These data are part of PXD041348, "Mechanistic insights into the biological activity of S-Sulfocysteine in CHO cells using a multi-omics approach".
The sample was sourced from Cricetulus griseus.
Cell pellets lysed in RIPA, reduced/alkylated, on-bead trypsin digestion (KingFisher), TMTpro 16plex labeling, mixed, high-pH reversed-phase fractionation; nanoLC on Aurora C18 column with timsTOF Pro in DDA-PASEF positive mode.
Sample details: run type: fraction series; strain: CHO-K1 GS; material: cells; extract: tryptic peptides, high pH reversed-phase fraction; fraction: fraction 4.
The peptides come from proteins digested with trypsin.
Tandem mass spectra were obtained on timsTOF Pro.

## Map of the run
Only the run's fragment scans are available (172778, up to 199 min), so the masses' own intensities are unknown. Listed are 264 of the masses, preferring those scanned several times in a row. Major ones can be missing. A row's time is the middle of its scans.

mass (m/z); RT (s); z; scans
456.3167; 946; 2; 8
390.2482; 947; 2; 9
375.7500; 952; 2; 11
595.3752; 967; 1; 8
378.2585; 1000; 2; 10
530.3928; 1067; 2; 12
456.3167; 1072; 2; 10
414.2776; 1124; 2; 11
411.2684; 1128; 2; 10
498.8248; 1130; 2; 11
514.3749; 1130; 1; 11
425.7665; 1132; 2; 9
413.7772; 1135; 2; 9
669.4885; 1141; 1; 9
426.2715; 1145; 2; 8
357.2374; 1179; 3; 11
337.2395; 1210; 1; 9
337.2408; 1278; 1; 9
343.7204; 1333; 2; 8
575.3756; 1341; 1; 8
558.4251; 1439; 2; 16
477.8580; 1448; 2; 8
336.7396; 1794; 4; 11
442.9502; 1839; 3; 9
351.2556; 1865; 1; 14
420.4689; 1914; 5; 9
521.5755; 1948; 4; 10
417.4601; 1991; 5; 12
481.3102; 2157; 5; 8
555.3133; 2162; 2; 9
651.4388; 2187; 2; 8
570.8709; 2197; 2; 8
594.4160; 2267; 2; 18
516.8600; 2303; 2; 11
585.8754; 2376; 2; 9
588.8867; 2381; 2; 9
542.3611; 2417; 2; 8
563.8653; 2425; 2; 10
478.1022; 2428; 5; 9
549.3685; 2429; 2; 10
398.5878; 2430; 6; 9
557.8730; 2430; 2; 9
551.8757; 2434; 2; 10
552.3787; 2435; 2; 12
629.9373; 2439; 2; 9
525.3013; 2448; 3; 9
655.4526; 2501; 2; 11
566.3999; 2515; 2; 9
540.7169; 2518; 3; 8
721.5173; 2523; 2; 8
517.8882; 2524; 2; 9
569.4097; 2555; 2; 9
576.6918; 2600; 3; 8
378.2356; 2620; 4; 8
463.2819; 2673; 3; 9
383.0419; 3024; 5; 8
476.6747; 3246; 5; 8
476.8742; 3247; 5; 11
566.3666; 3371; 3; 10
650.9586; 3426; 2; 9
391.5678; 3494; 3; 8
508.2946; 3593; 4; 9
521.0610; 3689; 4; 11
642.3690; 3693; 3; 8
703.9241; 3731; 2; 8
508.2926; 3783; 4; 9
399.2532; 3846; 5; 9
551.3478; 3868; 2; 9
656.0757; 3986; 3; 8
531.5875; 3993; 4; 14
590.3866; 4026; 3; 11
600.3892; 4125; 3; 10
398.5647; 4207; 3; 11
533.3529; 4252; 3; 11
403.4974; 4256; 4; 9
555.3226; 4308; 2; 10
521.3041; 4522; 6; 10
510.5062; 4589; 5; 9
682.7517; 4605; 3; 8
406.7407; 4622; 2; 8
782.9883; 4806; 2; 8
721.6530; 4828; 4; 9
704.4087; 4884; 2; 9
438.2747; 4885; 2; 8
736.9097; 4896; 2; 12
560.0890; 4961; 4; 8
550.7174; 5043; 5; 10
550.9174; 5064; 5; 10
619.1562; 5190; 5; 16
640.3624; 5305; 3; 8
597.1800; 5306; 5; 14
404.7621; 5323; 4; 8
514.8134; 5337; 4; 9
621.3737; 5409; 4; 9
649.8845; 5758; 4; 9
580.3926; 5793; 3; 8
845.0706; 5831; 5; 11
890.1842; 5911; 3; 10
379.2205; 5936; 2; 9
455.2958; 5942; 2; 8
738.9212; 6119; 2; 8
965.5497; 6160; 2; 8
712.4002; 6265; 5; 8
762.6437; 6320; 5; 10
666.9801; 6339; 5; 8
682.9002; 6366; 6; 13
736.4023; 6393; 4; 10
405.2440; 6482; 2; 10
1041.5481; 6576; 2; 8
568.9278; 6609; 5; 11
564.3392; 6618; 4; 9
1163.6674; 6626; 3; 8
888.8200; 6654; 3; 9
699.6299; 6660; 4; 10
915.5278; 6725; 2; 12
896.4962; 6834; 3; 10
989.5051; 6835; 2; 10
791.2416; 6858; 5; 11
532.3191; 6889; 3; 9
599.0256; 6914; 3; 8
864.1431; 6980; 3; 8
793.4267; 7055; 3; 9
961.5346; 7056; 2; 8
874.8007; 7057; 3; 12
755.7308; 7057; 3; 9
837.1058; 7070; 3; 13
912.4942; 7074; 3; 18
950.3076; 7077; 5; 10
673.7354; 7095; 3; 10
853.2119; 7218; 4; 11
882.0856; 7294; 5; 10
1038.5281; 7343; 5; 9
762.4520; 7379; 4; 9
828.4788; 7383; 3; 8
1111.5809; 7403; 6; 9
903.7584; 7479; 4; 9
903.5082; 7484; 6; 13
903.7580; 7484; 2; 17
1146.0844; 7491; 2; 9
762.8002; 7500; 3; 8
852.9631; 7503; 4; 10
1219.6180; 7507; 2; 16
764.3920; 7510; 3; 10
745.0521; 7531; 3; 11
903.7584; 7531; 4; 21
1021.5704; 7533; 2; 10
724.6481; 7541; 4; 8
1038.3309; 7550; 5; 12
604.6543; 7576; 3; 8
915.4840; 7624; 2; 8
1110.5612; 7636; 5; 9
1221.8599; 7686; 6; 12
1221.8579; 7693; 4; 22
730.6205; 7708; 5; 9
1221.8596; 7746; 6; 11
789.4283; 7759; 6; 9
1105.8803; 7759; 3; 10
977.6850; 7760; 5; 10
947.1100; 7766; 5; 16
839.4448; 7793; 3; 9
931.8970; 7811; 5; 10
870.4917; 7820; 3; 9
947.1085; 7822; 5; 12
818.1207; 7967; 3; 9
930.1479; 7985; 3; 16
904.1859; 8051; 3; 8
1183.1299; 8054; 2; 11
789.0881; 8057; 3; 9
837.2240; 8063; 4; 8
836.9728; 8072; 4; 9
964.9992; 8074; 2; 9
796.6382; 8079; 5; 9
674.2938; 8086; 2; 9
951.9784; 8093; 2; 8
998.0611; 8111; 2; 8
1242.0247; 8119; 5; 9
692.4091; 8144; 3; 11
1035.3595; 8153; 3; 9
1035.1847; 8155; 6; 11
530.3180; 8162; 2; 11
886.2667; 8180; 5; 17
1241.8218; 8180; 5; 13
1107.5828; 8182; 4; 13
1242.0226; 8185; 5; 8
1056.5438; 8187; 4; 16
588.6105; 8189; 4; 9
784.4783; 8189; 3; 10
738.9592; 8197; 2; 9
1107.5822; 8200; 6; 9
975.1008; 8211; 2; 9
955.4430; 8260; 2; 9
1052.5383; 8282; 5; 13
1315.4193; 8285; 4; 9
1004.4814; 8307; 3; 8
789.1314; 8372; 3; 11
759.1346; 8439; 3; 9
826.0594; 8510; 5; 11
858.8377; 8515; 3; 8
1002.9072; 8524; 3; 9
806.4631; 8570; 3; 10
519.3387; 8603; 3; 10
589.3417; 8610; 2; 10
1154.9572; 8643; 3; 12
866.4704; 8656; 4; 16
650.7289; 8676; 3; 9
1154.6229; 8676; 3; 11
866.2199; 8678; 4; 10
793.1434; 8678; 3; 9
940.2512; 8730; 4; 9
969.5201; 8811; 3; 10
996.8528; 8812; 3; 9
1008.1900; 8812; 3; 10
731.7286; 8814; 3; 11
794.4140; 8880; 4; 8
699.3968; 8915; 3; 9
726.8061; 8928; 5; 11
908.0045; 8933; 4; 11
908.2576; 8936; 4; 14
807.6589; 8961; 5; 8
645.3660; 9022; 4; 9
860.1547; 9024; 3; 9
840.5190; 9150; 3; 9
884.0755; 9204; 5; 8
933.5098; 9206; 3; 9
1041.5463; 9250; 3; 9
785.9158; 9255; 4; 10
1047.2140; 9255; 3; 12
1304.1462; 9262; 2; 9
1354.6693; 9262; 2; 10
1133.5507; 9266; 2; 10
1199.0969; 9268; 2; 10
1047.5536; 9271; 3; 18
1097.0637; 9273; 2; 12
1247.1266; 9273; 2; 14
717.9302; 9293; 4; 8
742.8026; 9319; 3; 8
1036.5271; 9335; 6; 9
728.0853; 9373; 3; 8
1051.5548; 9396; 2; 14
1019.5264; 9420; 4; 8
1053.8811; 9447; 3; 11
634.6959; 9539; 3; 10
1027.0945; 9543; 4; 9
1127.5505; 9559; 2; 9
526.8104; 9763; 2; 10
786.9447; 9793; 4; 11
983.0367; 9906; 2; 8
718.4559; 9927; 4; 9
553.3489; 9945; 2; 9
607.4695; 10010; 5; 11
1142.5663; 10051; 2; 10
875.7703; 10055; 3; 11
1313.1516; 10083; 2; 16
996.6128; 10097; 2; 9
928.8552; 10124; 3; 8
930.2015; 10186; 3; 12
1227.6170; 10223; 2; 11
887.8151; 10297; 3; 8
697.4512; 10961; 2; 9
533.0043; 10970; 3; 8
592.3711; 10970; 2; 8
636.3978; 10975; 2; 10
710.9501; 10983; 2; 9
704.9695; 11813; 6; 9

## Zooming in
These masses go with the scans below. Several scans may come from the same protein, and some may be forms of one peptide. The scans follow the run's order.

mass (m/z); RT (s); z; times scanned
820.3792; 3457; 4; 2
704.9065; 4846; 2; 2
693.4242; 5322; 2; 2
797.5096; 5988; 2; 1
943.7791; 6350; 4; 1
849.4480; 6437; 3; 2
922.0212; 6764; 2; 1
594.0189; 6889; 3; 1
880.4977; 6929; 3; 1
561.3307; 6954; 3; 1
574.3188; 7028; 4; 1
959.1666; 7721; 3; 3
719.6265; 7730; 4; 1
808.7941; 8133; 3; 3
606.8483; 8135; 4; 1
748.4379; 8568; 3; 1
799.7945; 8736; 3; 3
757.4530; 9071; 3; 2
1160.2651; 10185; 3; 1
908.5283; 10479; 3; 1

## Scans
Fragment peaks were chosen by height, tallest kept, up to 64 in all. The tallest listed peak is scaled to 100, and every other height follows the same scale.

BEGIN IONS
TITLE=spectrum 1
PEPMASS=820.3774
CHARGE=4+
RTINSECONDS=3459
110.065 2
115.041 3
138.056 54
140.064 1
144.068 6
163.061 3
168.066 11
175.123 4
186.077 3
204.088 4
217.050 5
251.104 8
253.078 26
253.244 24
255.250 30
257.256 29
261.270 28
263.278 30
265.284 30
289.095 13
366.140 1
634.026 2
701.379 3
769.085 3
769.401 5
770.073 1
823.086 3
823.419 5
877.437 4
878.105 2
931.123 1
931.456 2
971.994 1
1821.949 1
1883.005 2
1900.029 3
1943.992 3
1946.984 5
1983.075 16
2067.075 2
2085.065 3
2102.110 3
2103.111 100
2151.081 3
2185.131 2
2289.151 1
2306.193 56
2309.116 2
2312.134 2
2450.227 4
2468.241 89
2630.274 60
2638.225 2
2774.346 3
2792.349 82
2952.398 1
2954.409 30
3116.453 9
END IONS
Candidate peptides: none found

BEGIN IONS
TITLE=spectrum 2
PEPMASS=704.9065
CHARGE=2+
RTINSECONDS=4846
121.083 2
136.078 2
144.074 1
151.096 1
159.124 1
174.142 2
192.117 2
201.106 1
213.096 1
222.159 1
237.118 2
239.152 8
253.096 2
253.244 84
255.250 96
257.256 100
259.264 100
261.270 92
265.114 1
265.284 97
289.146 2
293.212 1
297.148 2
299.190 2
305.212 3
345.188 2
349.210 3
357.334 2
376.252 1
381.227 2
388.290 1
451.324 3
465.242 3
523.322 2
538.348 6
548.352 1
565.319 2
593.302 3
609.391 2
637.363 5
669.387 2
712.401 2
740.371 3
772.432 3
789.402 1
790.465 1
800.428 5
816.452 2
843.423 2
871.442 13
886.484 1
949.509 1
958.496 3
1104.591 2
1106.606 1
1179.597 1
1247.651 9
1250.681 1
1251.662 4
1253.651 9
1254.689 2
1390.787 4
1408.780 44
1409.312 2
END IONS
Candidate peptides:
1. [TMTpro]-AFNYASK[TMTpro]: fairly confident, 90%
Source protein: Gamma-tubulin complex component (Tubgcp2, A0A8C2LCP4)
Annotated peaks:
m/z 136.078: immonium Y
m/z 305.212: whole tag
m/z 376.252: b1
m/z 451.324: y1
m/z 523.322: b2
m/z 538.348: y2
m/z 609.391: y3
m/z 637.363: b3
m/z 772.432: a4
m/z 800.428: b4
m/z 958.496: b6

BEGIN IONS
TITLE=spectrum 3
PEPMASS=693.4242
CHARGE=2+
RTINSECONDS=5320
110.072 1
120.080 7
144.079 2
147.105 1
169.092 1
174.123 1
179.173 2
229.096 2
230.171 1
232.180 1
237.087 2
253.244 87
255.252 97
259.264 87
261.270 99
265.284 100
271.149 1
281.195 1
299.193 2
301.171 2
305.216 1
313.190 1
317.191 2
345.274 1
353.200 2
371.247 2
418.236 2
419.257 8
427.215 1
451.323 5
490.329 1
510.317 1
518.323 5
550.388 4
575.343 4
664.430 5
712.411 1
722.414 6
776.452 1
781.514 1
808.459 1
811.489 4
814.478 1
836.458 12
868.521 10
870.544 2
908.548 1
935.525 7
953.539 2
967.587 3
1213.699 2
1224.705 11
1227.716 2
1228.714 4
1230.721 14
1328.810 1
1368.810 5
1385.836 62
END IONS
Candidate peptides:
1. [TMTpro]-NVGFNVK[TMTpro]: leaning, 80%
Source protein: Elongation factor 1-alpha 1 (EEF1A1, P62629), if the peptide is right
Annotated peaks:
m/z 120.080: immonium F
m/z 305.216: whole tag
m/z 419.257: b1
m/z 451.323: y1
m/z 490.329: a2
m/z 518.323: b2
m/z 550.388: y2
m/z 575.343: b3
m/z 664.430: y3
m/z 722.414: b4
m/z 808.459: a5
m/z 836.458: b5
m/z 868.521: y5
m/z 935.525: b6
m/z 967.587: y6
m/z 1385.836: parent

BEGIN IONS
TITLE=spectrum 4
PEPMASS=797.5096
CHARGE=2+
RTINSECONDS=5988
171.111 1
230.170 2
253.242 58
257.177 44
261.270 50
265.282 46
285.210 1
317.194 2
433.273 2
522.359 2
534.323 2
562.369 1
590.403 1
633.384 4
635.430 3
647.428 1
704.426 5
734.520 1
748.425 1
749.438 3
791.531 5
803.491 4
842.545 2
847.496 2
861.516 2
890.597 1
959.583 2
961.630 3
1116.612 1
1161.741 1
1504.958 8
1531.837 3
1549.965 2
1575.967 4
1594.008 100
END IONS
Candidate peptides:
1. [TMTpro]-QTVAVGVIK[TMTpro]A: fairly confident, 90%
Source protein: Elongation factor 1-alpha 1 (EEF1A1, P62629)
Annotated peaks:
m/z 433.273: b1
m/z 522.359: y2
m/z 534.323: b2
m/z 633.384: b3
m/z 635.430: y3
m/z 704.426: b4
m/z 734.520: y4
m/z 791.531: y5
m/z 803.491: b5
m/z 890.597: y6
m/z 959.583: b7
m/z 961.630: y7
m/z 1161.741: y9
m/z 1504.958: b9
m/z 1594.008: parent

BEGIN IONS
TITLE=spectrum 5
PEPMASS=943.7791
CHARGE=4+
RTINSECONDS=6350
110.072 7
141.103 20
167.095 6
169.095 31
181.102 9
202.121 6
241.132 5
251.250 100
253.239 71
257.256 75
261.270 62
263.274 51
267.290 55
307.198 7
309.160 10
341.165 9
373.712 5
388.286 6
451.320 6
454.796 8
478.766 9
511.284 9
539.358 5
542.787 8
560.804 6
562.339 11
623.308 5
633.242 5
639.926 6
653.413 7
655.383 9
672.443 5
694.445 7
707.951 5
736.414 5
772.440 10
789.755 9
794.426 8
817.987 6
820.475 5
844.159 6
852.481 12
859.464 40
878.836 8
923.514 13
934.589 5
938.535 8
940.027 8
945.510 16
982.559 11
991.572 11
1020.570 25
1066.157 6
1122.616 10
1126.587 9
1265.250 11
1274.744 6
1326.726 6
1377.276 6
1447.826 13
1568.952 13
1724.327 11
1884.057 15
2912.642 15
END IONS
Candidate peptides:
1. [TMTpro]-GSAPAGNPGATGPPLK[TMTpro]PAVTLTSTPAQGESK[TMTpro]: tentative, 60%
Source protein: Chromodomain-helicase-DNA-binding protein 8 (CHD8, A0A061IJY5), if the peptide is right
Annotated peaks:
m/z 451.320: y1
m/z 844.159: y19+++
m/z 852.481: y5
m/z 859.464: b7
m/z 923.514: y6
m/z 982.559: b16-H2O++
m/z 991.572: b16++
m/z 1020.570: y7

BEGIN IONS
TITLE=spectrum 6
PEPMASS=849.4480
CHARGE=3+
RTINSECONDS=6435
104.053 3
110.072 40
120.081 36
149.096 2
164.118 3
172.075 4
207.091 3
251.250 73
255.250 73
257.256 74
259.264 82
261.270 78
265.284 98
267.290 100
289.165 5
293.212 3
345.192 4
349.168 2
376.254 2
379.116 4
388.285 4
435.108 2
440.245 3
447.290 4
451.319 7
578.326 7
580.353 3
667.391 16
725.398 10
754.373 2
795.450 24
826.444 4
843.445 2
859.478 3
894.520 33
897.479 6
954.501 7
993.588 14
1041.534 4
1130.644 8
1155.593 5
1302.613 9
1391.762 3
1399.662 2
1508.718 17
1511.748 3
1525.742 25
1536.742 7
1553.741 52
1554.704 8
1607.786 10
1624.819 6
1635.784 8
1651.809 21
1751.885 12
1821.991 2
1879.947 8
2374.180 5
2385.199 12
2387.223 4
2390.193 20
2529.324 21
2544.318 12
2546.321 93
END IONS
Candidate peptides:
1. [TMTpro]-AAMFTAGSNFNHVVQSEK[TMTpro]: confident, 99%
Source protein: Protein-S-isoprenylcysteine O-methyltransferase (A0A8C2MH05)
Annotated peaks:
m/z 104.053: immonium M
m/z 110.072: immonium H
m/z 120.081: immonium F
m/z 376.254: b1
m/z 447.290: b2
m/z 451.319: y1
m/z 578.326: b3
m/z 580.353: y2
m/z 667.391: y3
m/z 725.398: b4
m/z 795.450: y4
m/z 826.444: b5
m/z 843.445: parent-H2O+++
m/z 894.520: y5
m/z 897.479: b6
m/z 954.501: b7
m/z 993.588: y6
m/z 1041.534: b8
m/z 1130.644: y7
m/z 1155.593: b9
m/z 1391.762: y9
m/z 1399.662: b11-NH3
m/z 1525.742: a12
m/z 1536.742: b12-NH3
m/z 1553.741: b12
m/z 1635.784: b13-NH3
m/z 1751.885: b14
m/z 1879.947: b15
m/z 2546.321: parent

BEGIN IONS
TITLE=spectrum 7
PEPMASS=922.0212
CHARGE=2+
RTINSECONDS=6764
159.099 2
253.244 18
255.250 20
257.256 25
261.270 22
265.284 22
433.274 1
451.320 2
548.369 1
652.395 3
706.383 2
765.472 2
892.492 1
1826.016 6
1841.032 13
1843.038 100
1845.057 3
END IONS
Candidate peptides:
1. [TMTpro]-QLC[Carbamidomethyl]SVWISNK[TMTpro]: fairly confident, 90%
Source protein: Gamma-tubulin complex component (Tubgcp2, A0A8C2LCP4)
Annotated peaks:
m/z 433.274: b1
m/z 451.320: y1
m/z 652.395: y3
m/z 706.383: b3
m/z 765.472: y4
m/z 892.492: b5
m/z 1843.038: parent

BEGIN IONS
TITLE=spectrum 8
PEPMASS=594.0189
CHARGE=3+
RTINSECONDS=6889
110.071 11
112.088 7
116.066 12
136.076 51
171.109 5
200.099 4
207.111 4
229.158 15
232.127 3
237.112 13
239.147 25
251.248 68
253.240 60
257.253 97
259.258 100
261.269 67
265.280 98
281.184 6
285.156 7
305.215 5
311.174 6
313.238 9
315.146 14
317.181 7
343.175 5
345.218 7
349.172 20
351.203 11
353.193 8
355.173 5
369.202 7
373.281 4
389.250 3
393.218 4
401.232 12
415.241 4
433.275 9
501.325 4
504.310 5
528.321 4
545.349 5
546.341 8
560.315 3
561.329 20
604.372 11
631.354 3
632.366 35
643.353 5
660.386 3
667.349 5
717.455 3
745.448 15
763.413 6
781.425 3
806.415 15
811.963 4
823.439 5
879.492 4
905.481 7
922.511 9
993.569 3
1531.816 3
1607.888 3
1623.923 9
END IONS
Candidate peptides:
1. [TMTpro]-GAAGALLVYDITRR: confident, 99%
Source protein: Chromodomain-helicase-DNA-binding protein 8 (CHD8, A0A061IJY5)
Annotated peaks:
m/z 112.088: immonium R-NH3
m/z 136.076: immonium Y
m/z 305.215: whole tag
m/z 415.241: y3-NH3
m/z 433.275: b2
m/z 504.310: b3
m/z 528.321: y4-NH3
m/z 545.349: y4
m/z 561.329: b4
m/z 604.372: a5
m/z 632.366: b5
m/z 643.353: y5-NH3
m/z 660.386: y5
m/z 717.455: a6
m/z 745.448: b6
m/z 806.415: y6-NH3
m/z 823.439: y6
m/z 905.481: y7-NH3
m/z 922.511: y7

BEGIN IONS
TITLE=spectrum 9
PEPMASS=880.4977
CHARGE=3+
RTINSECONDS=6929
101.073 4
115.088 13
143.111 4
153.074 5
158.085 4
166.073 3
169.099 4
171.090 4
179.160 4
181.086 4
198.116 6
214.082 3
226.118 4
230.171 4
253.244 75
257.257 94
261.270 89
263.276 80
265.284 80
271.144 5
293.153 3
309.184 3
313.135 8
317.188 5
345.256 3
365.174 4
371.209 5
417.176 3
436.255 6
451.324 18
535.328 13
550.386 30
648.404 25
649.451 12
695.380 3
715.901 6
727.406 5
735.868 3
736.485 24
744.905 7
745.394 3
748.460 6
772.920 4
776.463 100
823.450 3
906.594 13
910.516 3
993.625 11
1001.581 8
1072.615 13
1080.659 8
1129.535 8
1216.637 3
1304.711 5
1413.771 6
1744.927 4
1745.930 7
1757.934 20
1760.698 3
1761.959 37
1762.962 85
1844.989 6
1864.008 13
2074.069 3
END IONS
Candidate peptides:
1. [TMTpro]-MVLQPQAGSSQGASSGLSVVK[TMTpro]: confident, 99%
Source protein: Chromodomain-helicase-DNA-binding protein 8 (CHD8, A0A061IJY5)
Annotated peaks:
m/z 436.255: b1
m/z 451.324: y1
m/z 535.328: b2
m/z 550.386: y2
m/z 648.404: b3
m/z 649.451: y3
m/z 736.485: y4
m/z 776.463: b4
m/z 906.594: y6
m/z 993.625: y7
m/z 1001.581: b6
m/z 1072.615: b7
m/z 1080.659: y8
m/z 1413.771: b11-H2O
m/z 1864.008: y17

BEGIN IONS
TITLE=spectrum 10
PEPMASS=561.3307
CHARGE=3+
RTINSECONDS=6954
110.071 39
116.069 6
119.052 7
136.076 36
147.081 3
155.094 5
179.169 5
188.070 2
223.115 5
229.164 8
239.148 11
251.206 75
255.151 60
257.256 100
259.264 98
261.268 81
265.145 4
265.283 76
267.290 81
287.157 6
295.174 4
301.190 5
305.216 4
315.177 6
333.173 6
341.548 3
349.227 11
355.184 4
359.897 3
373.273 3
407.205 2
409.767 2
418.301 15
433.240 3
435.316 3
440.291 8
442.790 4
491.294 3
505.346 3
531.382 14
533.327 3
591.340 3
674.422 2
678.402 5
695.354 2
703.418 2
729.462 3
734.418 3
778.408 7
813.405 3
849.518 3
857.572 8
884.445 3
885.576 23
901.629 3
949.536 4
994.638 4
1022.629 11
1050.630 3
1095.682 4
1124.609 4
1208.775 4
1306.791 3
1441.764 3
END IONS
Candidate peptides: not identified

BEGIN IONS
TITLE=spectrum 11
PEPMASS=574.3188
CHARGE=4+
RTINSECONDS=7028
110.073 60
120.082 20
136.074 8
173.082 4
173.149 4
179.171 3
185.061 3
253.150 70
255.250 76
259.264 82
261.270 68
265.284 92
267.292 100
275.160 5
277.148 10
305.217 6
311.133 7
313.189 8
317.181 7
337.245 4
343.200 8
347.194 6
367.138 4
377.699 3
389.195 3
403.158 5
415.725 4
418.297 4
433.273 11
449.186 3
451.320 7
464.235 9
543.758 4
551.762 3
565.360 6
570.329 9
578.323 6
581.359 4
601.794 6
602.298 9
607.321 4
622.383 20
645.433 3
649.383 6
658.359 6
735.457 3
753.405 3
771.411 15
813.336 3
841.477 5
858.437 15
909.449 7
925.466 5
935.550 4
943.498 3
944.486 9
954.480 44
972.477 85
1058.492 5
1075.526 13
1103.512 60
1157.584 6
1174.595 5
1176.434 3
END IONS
Candidate peptides:
1. [TMTpro]-QHSNSNMVIMLIGNK[TMTpro]: confident, 99%
Source protein: a variant or close relative of Chromodomain-helicase-DNA-binding protein 8 (CHD8, A0A061IJY5)
Annotated peaks:
m/z 110.073: immonium H
m/z 377.699: b4-NH3++
m/z 403.158: int SNSN
m/z 433.273: b1
m/z 451.320: y1
m/z 543.758: b7-NH3++
m/z 565.360: y2
m/z 570.329: b2
m/z 601.794: b8++
m/z 622.383: y3
m/z 735.457: y4
m/z 753.405: b4-H2O
m/z 771.411: b4
m/z 858.437: b5
m/z 944.486: a6
m/z 954.480: b6-H2O
m/z 972.477: b6
m/z 1075.526: a7
m/z 1103.512: b7

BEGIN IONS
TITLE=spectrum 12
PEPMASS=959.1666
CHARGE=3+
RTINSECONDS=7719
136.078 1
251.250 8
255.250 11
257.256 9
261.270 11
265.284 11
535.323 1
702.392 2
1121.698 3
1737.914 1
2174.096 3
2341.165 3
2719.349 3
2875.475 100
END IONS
Candidate peptides:
1. [TMTpro]-MVPGK[TMTpro]PMC[Carbamidomethyl]VESFSDYPPLGR: tentative, 60%
Source protein: Elongation factor 1-alpha 1 (EEF1A1, P62629), if the peptide is right
Annotated peaks:
m/z 136.078: immonium Y
m/z 535.323: b2
m/z 702.392: y6
m/z 1121.698: b5
m/z 2174.096: b14
m/z 2341.165: y18
m/z 2875.475: parent

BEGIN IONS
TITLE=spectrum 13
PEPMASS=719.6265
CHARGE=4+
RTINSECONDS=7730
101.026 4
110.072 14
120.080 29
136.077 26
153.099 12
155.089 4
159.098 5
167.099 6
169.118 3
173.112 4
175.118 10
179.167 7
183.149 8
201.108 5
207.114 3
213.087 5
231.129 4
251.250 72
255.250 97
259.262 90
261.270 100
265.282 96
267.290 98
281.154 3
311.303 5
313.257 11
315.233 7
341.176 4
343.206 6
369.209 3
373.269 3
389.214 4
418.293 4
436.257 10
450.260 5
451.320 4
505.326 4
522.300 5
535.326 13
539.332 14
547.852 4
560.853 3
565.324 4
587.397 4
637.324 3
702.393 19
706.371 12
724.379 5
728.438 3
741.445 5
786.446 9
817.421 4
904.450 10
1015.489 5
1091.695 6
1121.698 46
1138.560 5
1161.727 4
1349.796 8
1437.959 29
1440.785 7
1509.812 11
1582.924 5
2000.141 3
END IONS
Candidate peptides:
1. [TMTpro]-MVPGK[TMTpro]PMC[Carbamidomethyl]VESFSDYPPLGR: confident, 99%
Source protein: Elongation factor 1-alpha 1 (EEF1A1, P62629)
Annotated peaks:
m/z 120.080: immonium F
m/z 136.077: immonium Y
m/z 175.118: y1
m/z 436.257: b1
m/z 522.300: y5-NH3
m/z 535.326: b2
m/z 539.332: y5
m/z 702.393: y6
m/z 817.421: y7
m/z 904.450: y8
m/z 1121.698: b5
m/z 1138.560: y10
m/z 1349.796: b7
m/z 1509.812: b8

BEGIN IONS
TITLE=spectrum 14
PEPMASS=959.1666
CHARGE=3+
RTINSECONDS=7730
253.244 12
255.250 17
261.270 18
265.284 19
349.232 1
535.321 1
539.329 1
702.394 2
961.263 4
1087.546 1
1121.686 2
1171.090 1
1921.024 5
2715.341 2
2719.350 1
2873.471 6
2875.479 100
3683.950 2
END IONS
Same neutral mass as scan 13, at another charge and at about the same time. The peaks in common include that scan's b2, b5, y5 and y6.
Candidate peptides:
1. [TMTpro]-MVPGK[TMTpro]PMC[Carbamidomethyl]VESFSDYPPLGR: tentative, 60%
Source protein: Elongation factor 1-alpha 1 (EEF1A1, P62629), if the peptide is right
Annotated peaks:
m/z 535.321: b2
m/z 539.329: y5
m/z 702.394: y6
m/z 1087.546: b14++
m/z 1121.686: b5
m/z 1171.090: y18++
m/z 2875.479: parent

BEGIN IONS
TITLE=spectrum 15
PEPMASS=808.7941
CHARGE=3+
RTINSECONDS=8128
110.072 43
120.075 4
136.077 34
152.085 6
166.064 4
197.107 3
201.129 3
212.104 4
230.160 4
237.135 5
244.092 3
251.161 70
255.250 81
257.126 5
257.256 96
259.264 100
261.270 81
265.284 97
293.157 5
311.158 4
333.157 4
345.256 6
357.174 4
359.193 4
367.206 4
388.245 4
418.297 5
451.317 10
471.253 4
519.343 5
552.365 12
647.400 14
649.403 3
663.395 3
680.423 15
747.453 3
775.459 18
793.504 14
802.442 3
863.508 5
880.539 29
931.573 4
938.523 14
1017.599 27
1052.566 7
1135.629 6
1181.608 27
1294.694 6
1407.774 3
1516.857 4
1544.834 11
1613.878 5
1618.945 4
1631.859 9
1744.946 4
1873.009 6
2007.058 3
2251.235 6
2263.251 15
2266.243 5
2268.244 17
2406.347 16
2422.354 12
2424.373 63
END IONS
Candidate peptides:
1. [TMTpro]-LTQQYNELLHSLQTK[TMTpro]: confident, 99%
Source protein: Clusterin (Clu, G3HNJ3)
Annotated peaks:
m/z 110.072: immonium H
m/z 136.077: immonium Y
m/z 357.174: int NEL
m/z 418.297: b1
m/z 451.317: y1
m/z 519.343: b2
m/z 552.365: y2
m/z 647.400: b3
m/z 663.395: y3-NH3
m/z 680.423: y3
m/z 775.459: b4
m/z 793.504: y4
m/z 863.508: y5-NH3
m/z 880.539: y5
m/z 938.523: b5
m/z 1017.599: y6
m/z 1052.566: b6
m/z 1181.608: b7
m/z 1294.694: b8
m/z 1407.774: b9
m/z 1544.834: b10
m/z 1631.859: b11
m/z 1744.946: b12
m/z 1873.009: b13
m/z 2007.058: y14
m/z 2424.373: parent

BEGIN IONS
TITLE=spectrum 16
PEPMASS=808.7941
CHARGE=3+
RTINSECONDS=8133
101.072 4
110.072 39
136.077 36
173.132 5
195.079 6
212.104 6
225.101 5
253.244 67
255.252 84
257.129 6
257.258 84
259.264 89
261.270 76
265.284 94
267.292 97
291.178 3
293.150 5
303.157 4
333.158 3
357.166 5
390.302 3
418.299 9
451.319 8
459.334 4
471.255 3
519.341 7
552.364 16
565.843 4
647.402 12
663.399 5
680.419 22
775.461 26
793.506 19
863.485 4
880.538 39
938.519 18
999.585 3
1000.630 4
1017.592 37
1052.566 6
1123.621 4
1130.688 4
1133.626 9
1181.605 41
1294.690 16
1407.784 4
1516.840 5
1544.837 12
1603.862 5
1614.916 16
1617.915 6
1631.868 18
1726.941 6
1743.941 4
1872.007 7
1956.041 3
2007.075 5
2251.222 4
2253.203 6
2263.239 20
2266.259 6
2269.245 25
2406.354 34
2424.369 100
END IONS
The same precursor as scan 15 and at about the same time. Recurring here: scan 15's b11, y1, y2, y3, y4, y5, y6 and y14.
Candidate peptides:
1. [TMTpro]-LTQQYNELLHSLQTK[TMTpro]: confident, 99%
Source protein: Clusterin (Clu, G3HNJ3)
Annotated peaks:
m/z 101.072: immonium Q
m/z 110.072: immonium H
m/z 136.077: immonium Y
m/z 390.302: a1
m/z 418.299: b1
m/z 451.319: y1
m/z 519.341: b2
m/z 552.364: y2
m/z 565.843: y7++
m/z 647.402: b3
m/z 663.399: y3-NH3
m/z 680.419: y3
m/z 775.461: b4
m/z 793.506: y4
m/z 880.538: y5
m/z 938.519: b5
m/z 999.585: y6-H2O
m/z 1017.592: y6
m/z 1052.566: b6
m/z 1130.688: y7
m/z 1181.605: b7
m/z 1294.690: b8
m/z 1407.784: b9
m/z 1516.840: a10
m/z 1544.837: b10
m/z 1603.862: a11
m/z 1631.868: b11
m/z 1726.941: b12-H2O
m/z 1956.041: b14-H2O
m/z 2007.075: y14
m/z 2424.369: parent

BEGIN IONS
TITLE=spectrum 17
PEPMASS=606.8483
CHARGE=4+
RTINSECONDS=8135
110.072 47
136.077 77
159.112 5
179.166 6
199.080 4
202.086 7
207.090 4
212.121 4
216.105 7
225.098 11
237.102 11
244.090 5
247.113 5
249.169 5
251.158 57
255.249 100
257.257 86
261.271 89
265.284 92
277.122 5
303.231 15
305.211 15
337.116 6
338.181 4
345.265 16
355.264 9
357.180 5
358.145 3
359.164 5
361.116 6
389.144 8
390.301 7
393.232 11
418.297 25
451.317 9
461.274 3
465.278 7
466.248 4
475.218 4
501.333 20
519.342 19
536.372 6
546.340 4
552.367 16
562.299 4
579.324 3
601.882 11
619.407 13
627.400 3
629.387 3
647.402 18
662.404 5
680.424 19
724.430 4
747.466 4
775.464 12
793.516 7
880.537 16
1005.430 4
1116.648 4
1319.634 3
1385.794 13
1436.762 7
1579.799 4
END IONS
The same neutral mass as scan 15, at another charge and at about the same time. Recurring here: that scan's b2, b3, b4, y1, y2, y3, y4 and y5.
Candidate peptides:
1. [TMTpro]-LTQQYNELLHSLQTK[TMTpro]: confident, 99%
Source protein: Clusterin (Clu, G3HNJ3)
Annotated peaks:
m/z 110.072: immonium H
m/z 136.077: immonium Y
m/z 305.211: whole tag
m/z 338.181: int LHS
m/z 390.301: a1
m/z 418.297: b1
m/z 451.317: y1
m/z 501.333: b2-H2O
m/z 519.342: b2
m/z 552.367: y2
m/z 619.407: a3
m/z 629.387: b3-H2O
m/z 647.402: b3
m/z 662.404: y3-H2O
m/z 680.424: y3
m/z 747.466: a4
m/z 775.464: b4
m/z 793.516: y4
m/z 880.537: y5

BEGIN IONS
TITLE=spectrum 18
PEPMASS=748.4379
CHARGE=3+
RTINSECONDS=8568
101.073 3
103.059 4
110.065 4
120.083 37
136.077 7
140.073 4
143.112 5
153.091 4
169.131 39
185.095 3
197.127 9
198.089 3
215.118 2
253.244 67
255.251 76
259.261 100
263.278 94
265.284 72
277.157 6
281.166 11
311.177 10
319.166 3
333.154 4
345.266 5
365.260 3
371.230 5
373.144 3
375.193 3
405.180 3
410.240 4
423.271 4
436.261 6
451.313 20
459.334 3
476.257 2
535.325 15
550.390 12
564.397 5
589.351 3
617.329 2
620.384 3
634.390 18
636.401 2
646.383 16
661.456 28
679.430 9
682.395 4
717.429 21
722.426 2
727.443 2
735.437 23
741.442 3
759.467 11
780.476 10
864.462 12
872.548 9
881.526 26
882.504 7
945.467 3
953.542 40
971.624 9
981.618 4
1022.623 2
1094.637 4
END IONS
Candidate peptides:
1. [TMTpro]-MVVTFAPVNVTTEVK[TMTpro]: confident, 99%
Source protein: Elongation factor 1-alpha 1 (EEF1A1, P62629)
Annotated peaks:
m/z 120.083: immonium F
m/z 410.240: int PVNV
m/z 535.325: b2
m/z 550.390: y2
m/z 634.390: b3
m/z 679.430: y3
m/z 717.429: b4-H2O
m/z 735.437: b4
m/z 780.476: y4
m/z 881.526: y5
m/z 882.504: b5
m/z 953.542: b6
m/z 1094.637: y7
Likely co-fragmented peptide: [TMTpro]-GVQGIIVVNTEGIPIK[TMTpro], 3+, precursor 749.13. Ions: b4 646.383, y3 661.456, b5 759.467, b6 872.548, b7 971.624

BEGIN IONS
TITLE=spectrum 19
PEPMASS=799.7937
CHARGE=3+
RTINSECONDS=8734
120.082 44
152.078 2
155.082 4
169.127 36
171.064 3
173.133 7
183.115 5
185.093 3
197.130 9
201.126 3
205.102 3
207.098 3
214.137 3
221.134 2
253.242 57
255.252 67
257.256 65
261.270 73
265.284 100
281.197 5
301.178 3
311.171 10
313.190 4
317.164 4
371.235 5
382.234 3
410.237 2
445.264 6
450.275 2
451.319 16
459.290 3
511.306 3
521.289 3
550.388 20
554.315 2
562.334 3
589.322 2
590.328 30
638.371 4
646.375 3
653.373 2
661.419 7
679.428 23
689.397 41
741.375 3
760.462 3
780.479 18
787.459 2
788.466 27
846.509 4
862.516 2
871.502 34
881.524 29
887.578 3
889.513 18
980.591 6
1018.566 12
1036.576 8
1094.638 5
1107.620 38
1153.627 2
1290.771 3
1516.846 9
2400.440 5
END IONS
Against scan 18, the neutral mass is about 154.07 Da heavier. Recurring here: that scan's y2, y3, y4, y5 and y7. Shifted by that mass: that scan's b2 to 689.397 (b4 here), b3 to 788.466 (b5 here), b4 to 889.513 (b6 here), b5 to 1036.576 (b7 here), b6 to 1107.620 (b8 here).
Candidate peptides:
1. [TMTpro]-PGMVVTFAPVNVTTEVK[TMTpro]: confident, 99%
Source protein: Elongation factor 1-alpha 1 (EEF1A1, P62629)
Annotated peaks:
m/z 120.082: immonium F
m/z 197.130: int PV
m/z 311.171: int PVN
m/z 382.234: y4-NH3++
m/z 410.237: int PVNV
m/z 451.319: y1
m/z 459.290: b2
m/z 550.388: y2
m/z 562.334: a3
m/z 590.328: b3
m/z 661.419: y3-H2O
m/z 679.428: y3
m/z 689.397: b4
m/z 780.479: y4
m/z 788.466: b5
m/z 871.502: b6-H2O
m/z 881.524: y5
m/z 889.513: b6
m/z 980.591: y6
m/z 1018.566: b7-H2O
m/z 1036.576: b7
m/z 1094.638: y7
m/z 1107.620: b8
m/z 1516.846: b12

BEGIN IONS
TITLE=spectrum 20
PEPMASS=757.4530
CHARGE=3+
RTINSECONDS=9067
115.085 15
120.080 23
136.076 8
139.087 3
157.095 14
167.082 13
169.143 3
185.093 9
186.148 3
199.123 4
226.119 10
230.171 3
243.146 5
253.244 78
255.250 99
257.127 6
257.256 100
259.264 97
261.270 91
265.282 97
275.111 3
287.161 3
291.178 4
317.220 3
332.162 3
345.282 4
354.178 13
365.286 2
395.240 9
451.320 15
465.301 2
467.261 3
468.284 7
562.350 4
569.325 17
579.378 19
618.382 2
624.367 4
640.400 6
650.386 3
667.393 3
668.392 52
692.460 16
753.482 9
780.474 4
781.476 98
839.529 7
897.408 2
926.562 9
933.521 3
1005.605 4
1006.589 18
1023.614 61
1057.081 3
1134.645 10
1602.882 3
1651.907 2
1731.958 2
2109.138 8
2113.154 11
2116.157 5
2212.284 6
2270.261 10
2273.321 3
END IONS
Candidate peptides:
1. [TMTpro]-YTVLPQQIPSFLQK[TMTpro]: confident, 99%
Source protein: Gamma-tubulin complex component (Tubgcp2, A0A8C2LCP4)
Annotated peaks:
m/z 120.080: immonium F
m/z 136.076: immonium Y
m/z 332.162: int PSF
m/z 354.178: int PQQ
m/z 451.320: y1
m/z 467.261: int LPQQ
m/z 562.350: y2-NH3
m/z 569.325: b2
m/z 579.378: y2
m/z 624.367: y8-NH3++
m/z 640.400: a3
m/z 650.386: b3-H2O
m/z 668.392: b3
m/z 692.460: y3
m/z 753.482: a4
m/z 781.476: b4
m/z 839.529: y4
m/z 926.562: y5
m/z 1005.605: y6-H2O
m/z 1006.589: b6
m/z 1023.614: y6
m/z 1134.645: b7

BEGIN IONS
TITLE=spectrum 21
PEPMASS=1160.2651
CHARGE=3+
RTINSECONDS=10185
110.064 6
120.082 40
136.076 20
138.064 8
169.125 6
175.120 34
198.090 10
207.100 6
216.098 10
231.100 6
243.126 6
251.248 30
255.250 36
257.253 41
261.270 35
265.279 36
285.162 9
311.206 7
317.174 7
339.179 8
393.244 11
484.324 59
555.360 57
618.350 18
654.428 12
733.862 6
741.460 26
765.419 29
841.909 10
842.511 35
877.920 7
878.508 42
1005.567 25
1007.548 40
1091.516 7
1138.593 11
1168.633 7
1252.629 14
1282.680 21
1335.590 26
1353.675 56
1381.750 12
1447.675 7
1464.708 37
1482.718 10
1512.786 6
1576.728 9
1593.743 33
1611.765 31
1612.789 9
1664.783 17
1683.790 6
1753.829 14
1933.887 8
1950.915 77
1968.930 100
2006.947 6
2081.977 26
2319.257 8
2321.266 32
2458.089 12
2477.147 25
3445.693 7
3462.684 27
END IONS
Candidate peptides: no confident match
Part of the spectrum fits: [TMTpro]-NQAFIEMNTEEAANTMVNYYTSVAPVLR, 3+, precursor 1160.91. Ions: y1 175.120, y4 484.324, y5 555.360, b3 618.350, y6 654.428, y7 741.460, b4 765.419, y8 842.511, b5 878.508, y9 1005.567, b6 1007.548, b7 1138.593, y10 1168.633, b8 1252.629, y11 1282.680, b9 1353.675, y12 1381.750, b10 1482.718, y13 1512.786, b11 1611.765, b13 1753.829, b15 1968.930

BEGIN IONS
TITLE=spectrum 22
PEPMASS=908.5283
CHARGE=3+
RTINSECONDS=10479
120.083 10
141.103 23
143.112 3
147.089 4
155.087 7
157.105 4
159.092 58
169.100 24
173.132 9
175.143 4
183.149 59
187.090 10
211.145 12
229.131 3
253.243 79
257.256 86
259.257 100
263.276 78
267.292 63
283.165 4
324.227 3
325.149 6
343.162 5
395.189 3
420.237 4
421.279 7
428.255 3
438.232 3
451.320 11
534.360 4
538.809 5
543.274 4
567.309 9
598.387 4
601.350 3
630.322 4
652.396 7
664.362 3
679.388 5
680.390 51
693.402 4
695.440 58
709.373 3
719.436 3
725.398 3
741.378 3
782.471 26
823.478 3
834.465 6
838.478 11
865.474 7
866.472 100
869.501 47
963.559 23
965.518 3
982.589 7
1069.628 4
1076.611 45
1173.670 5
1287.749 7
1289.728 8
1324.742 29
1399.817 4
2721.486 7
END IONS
Candidate peptides:
1. [TMTpro]-DFLWPLPIIPASSISSPFK[TMTpro]: confident, 99%
Source protein: Protein RIC1 homolog (I79_019504, G3I7L2)
Annotated peaks:
m/z 120.083: immonium F
m/z 159.092: immonium W
m/z 324.227: int LPI
m/z 343.162: int PASS
m/z 420.237: b1
m/z 421.279: int PLPI
m/z 451.320: y1
m/z 543.274: int PASSIS
m/z 567.309: b2
m/z 598.387: y2
m/z 652.396: a3
m/z 680.390: b3
m/z 695.440: y3
m/z 782.471: y4
m/z 838.478: a4
m/z 866.472: b4
m/z 869.501: y5
m/z 982.589: y6
m/z 1069.628: y7
m/z 1076.611: b6
m/z 1173.670: b7
m/z 1324.742: y10
m/z 1399.817: b9

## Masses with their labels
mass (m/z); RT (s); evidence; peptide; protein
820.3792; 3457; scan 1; no label; -
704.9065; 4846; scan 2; [TMTpro]-AFNYASK[TMTpro]; Tubgcp2
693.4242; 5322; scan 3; [TMTpro]-NVGFNVK[TMTpro] (uncertain); EEF1A1, if the peptide is right
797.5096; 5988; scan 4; [TMTpro]-QTVAVGVIK[TMTpro]A; EEF1A1
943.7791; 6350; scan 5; [TMTpro]-GSAPAGNPGATGPPLK[TMTpro]PAVTLTSTPAQGESK[TMTpro] (uncertain); CHD8, if the peptide is right
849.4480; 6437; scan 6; [TMTpro]-AAMFTAGSNFNHVVQSEK[TMTpro]; Protein-S-isoprenylcysteine O-methyltransferase (A0A8C2MH05)
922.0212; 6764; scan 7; [TMTpro]-QLC[Carbamidomethyl]SVWISNK[TMTpro]; Tubgcp2
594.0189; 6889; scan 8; [TMTpro]-GAAGALLVYDITRR; CHD8
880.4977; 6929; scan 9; [TMTpro]-MVLQPQAGSSQGASSGLSVVK[TMTpro]; CHD8
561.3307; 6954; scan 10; no label; -
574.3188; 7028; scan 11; [TMTpro]-QHSNSNMVIMLIGNK[TMTpro]; a variant or close relative of CHD8
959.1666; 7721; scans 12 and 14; [TMTpro]-MVPGK[TMTpro]PMC[Carbamidomethyl]VESFSDYPPLGR (uncertain); EEF1A1, if the peptide is right
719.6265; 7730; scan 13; [TMTpro]-MVPGK[TMTpro]PMC[Carbamidomethyl]VESFSDYPPLGR; EEF1A1
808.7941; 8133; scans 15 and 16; [TMTpro]-LTQQYNELLHSLQTK[TMTpro]; Clu
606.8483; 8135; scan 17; [TMTpro]-LTQQYNELLHSLQTK[TMTpro]; Clu
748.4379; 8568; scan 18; [TMTpro]-MVVTFAPVNVTTEVK[TMTpro]; EEF1A1
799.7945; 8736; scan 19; [TMTpro]-PGMVVTFAPVNVTTEVK[TMTpro]; EEF1A1
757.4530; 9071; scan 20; [TMTpro]-YTVLPQQIPSFLQK[TMTpro]; Tubgcp2
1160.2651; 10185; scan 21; no label; -
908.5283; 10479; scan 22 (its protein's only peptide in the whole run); [TMTpro]-DFLWPLPIIPASSISSPFK[TMTpro]; Protein RIC1 homolog (G3I7L2) (rests on one peptide)

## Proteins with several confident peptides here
- Scans 2, 7 and 20: 3 peptides of Gamma-tubulin complex component (Tubgcp2, A0A8C2LCP4). These scans cover residues 432-445, 491-497 and 654-663 of its 905 residues.
- Scans 4, 13, 18 and 19: 4 peptides of Elongation factor 1-alpha 1 (EEF1A1, P62629). These scans cover residues 274-290, 404-423 and 431-440 of its 462 residues. Scans 3, 12 and 14 may belong here too.
- Scans 8, 9 and 11: 3 peptides of Chromodomain-helicase-DNA-binding protein 8 (CHD8, A0A061IJY5) or of its close relatives. Scan 5 may belong here too.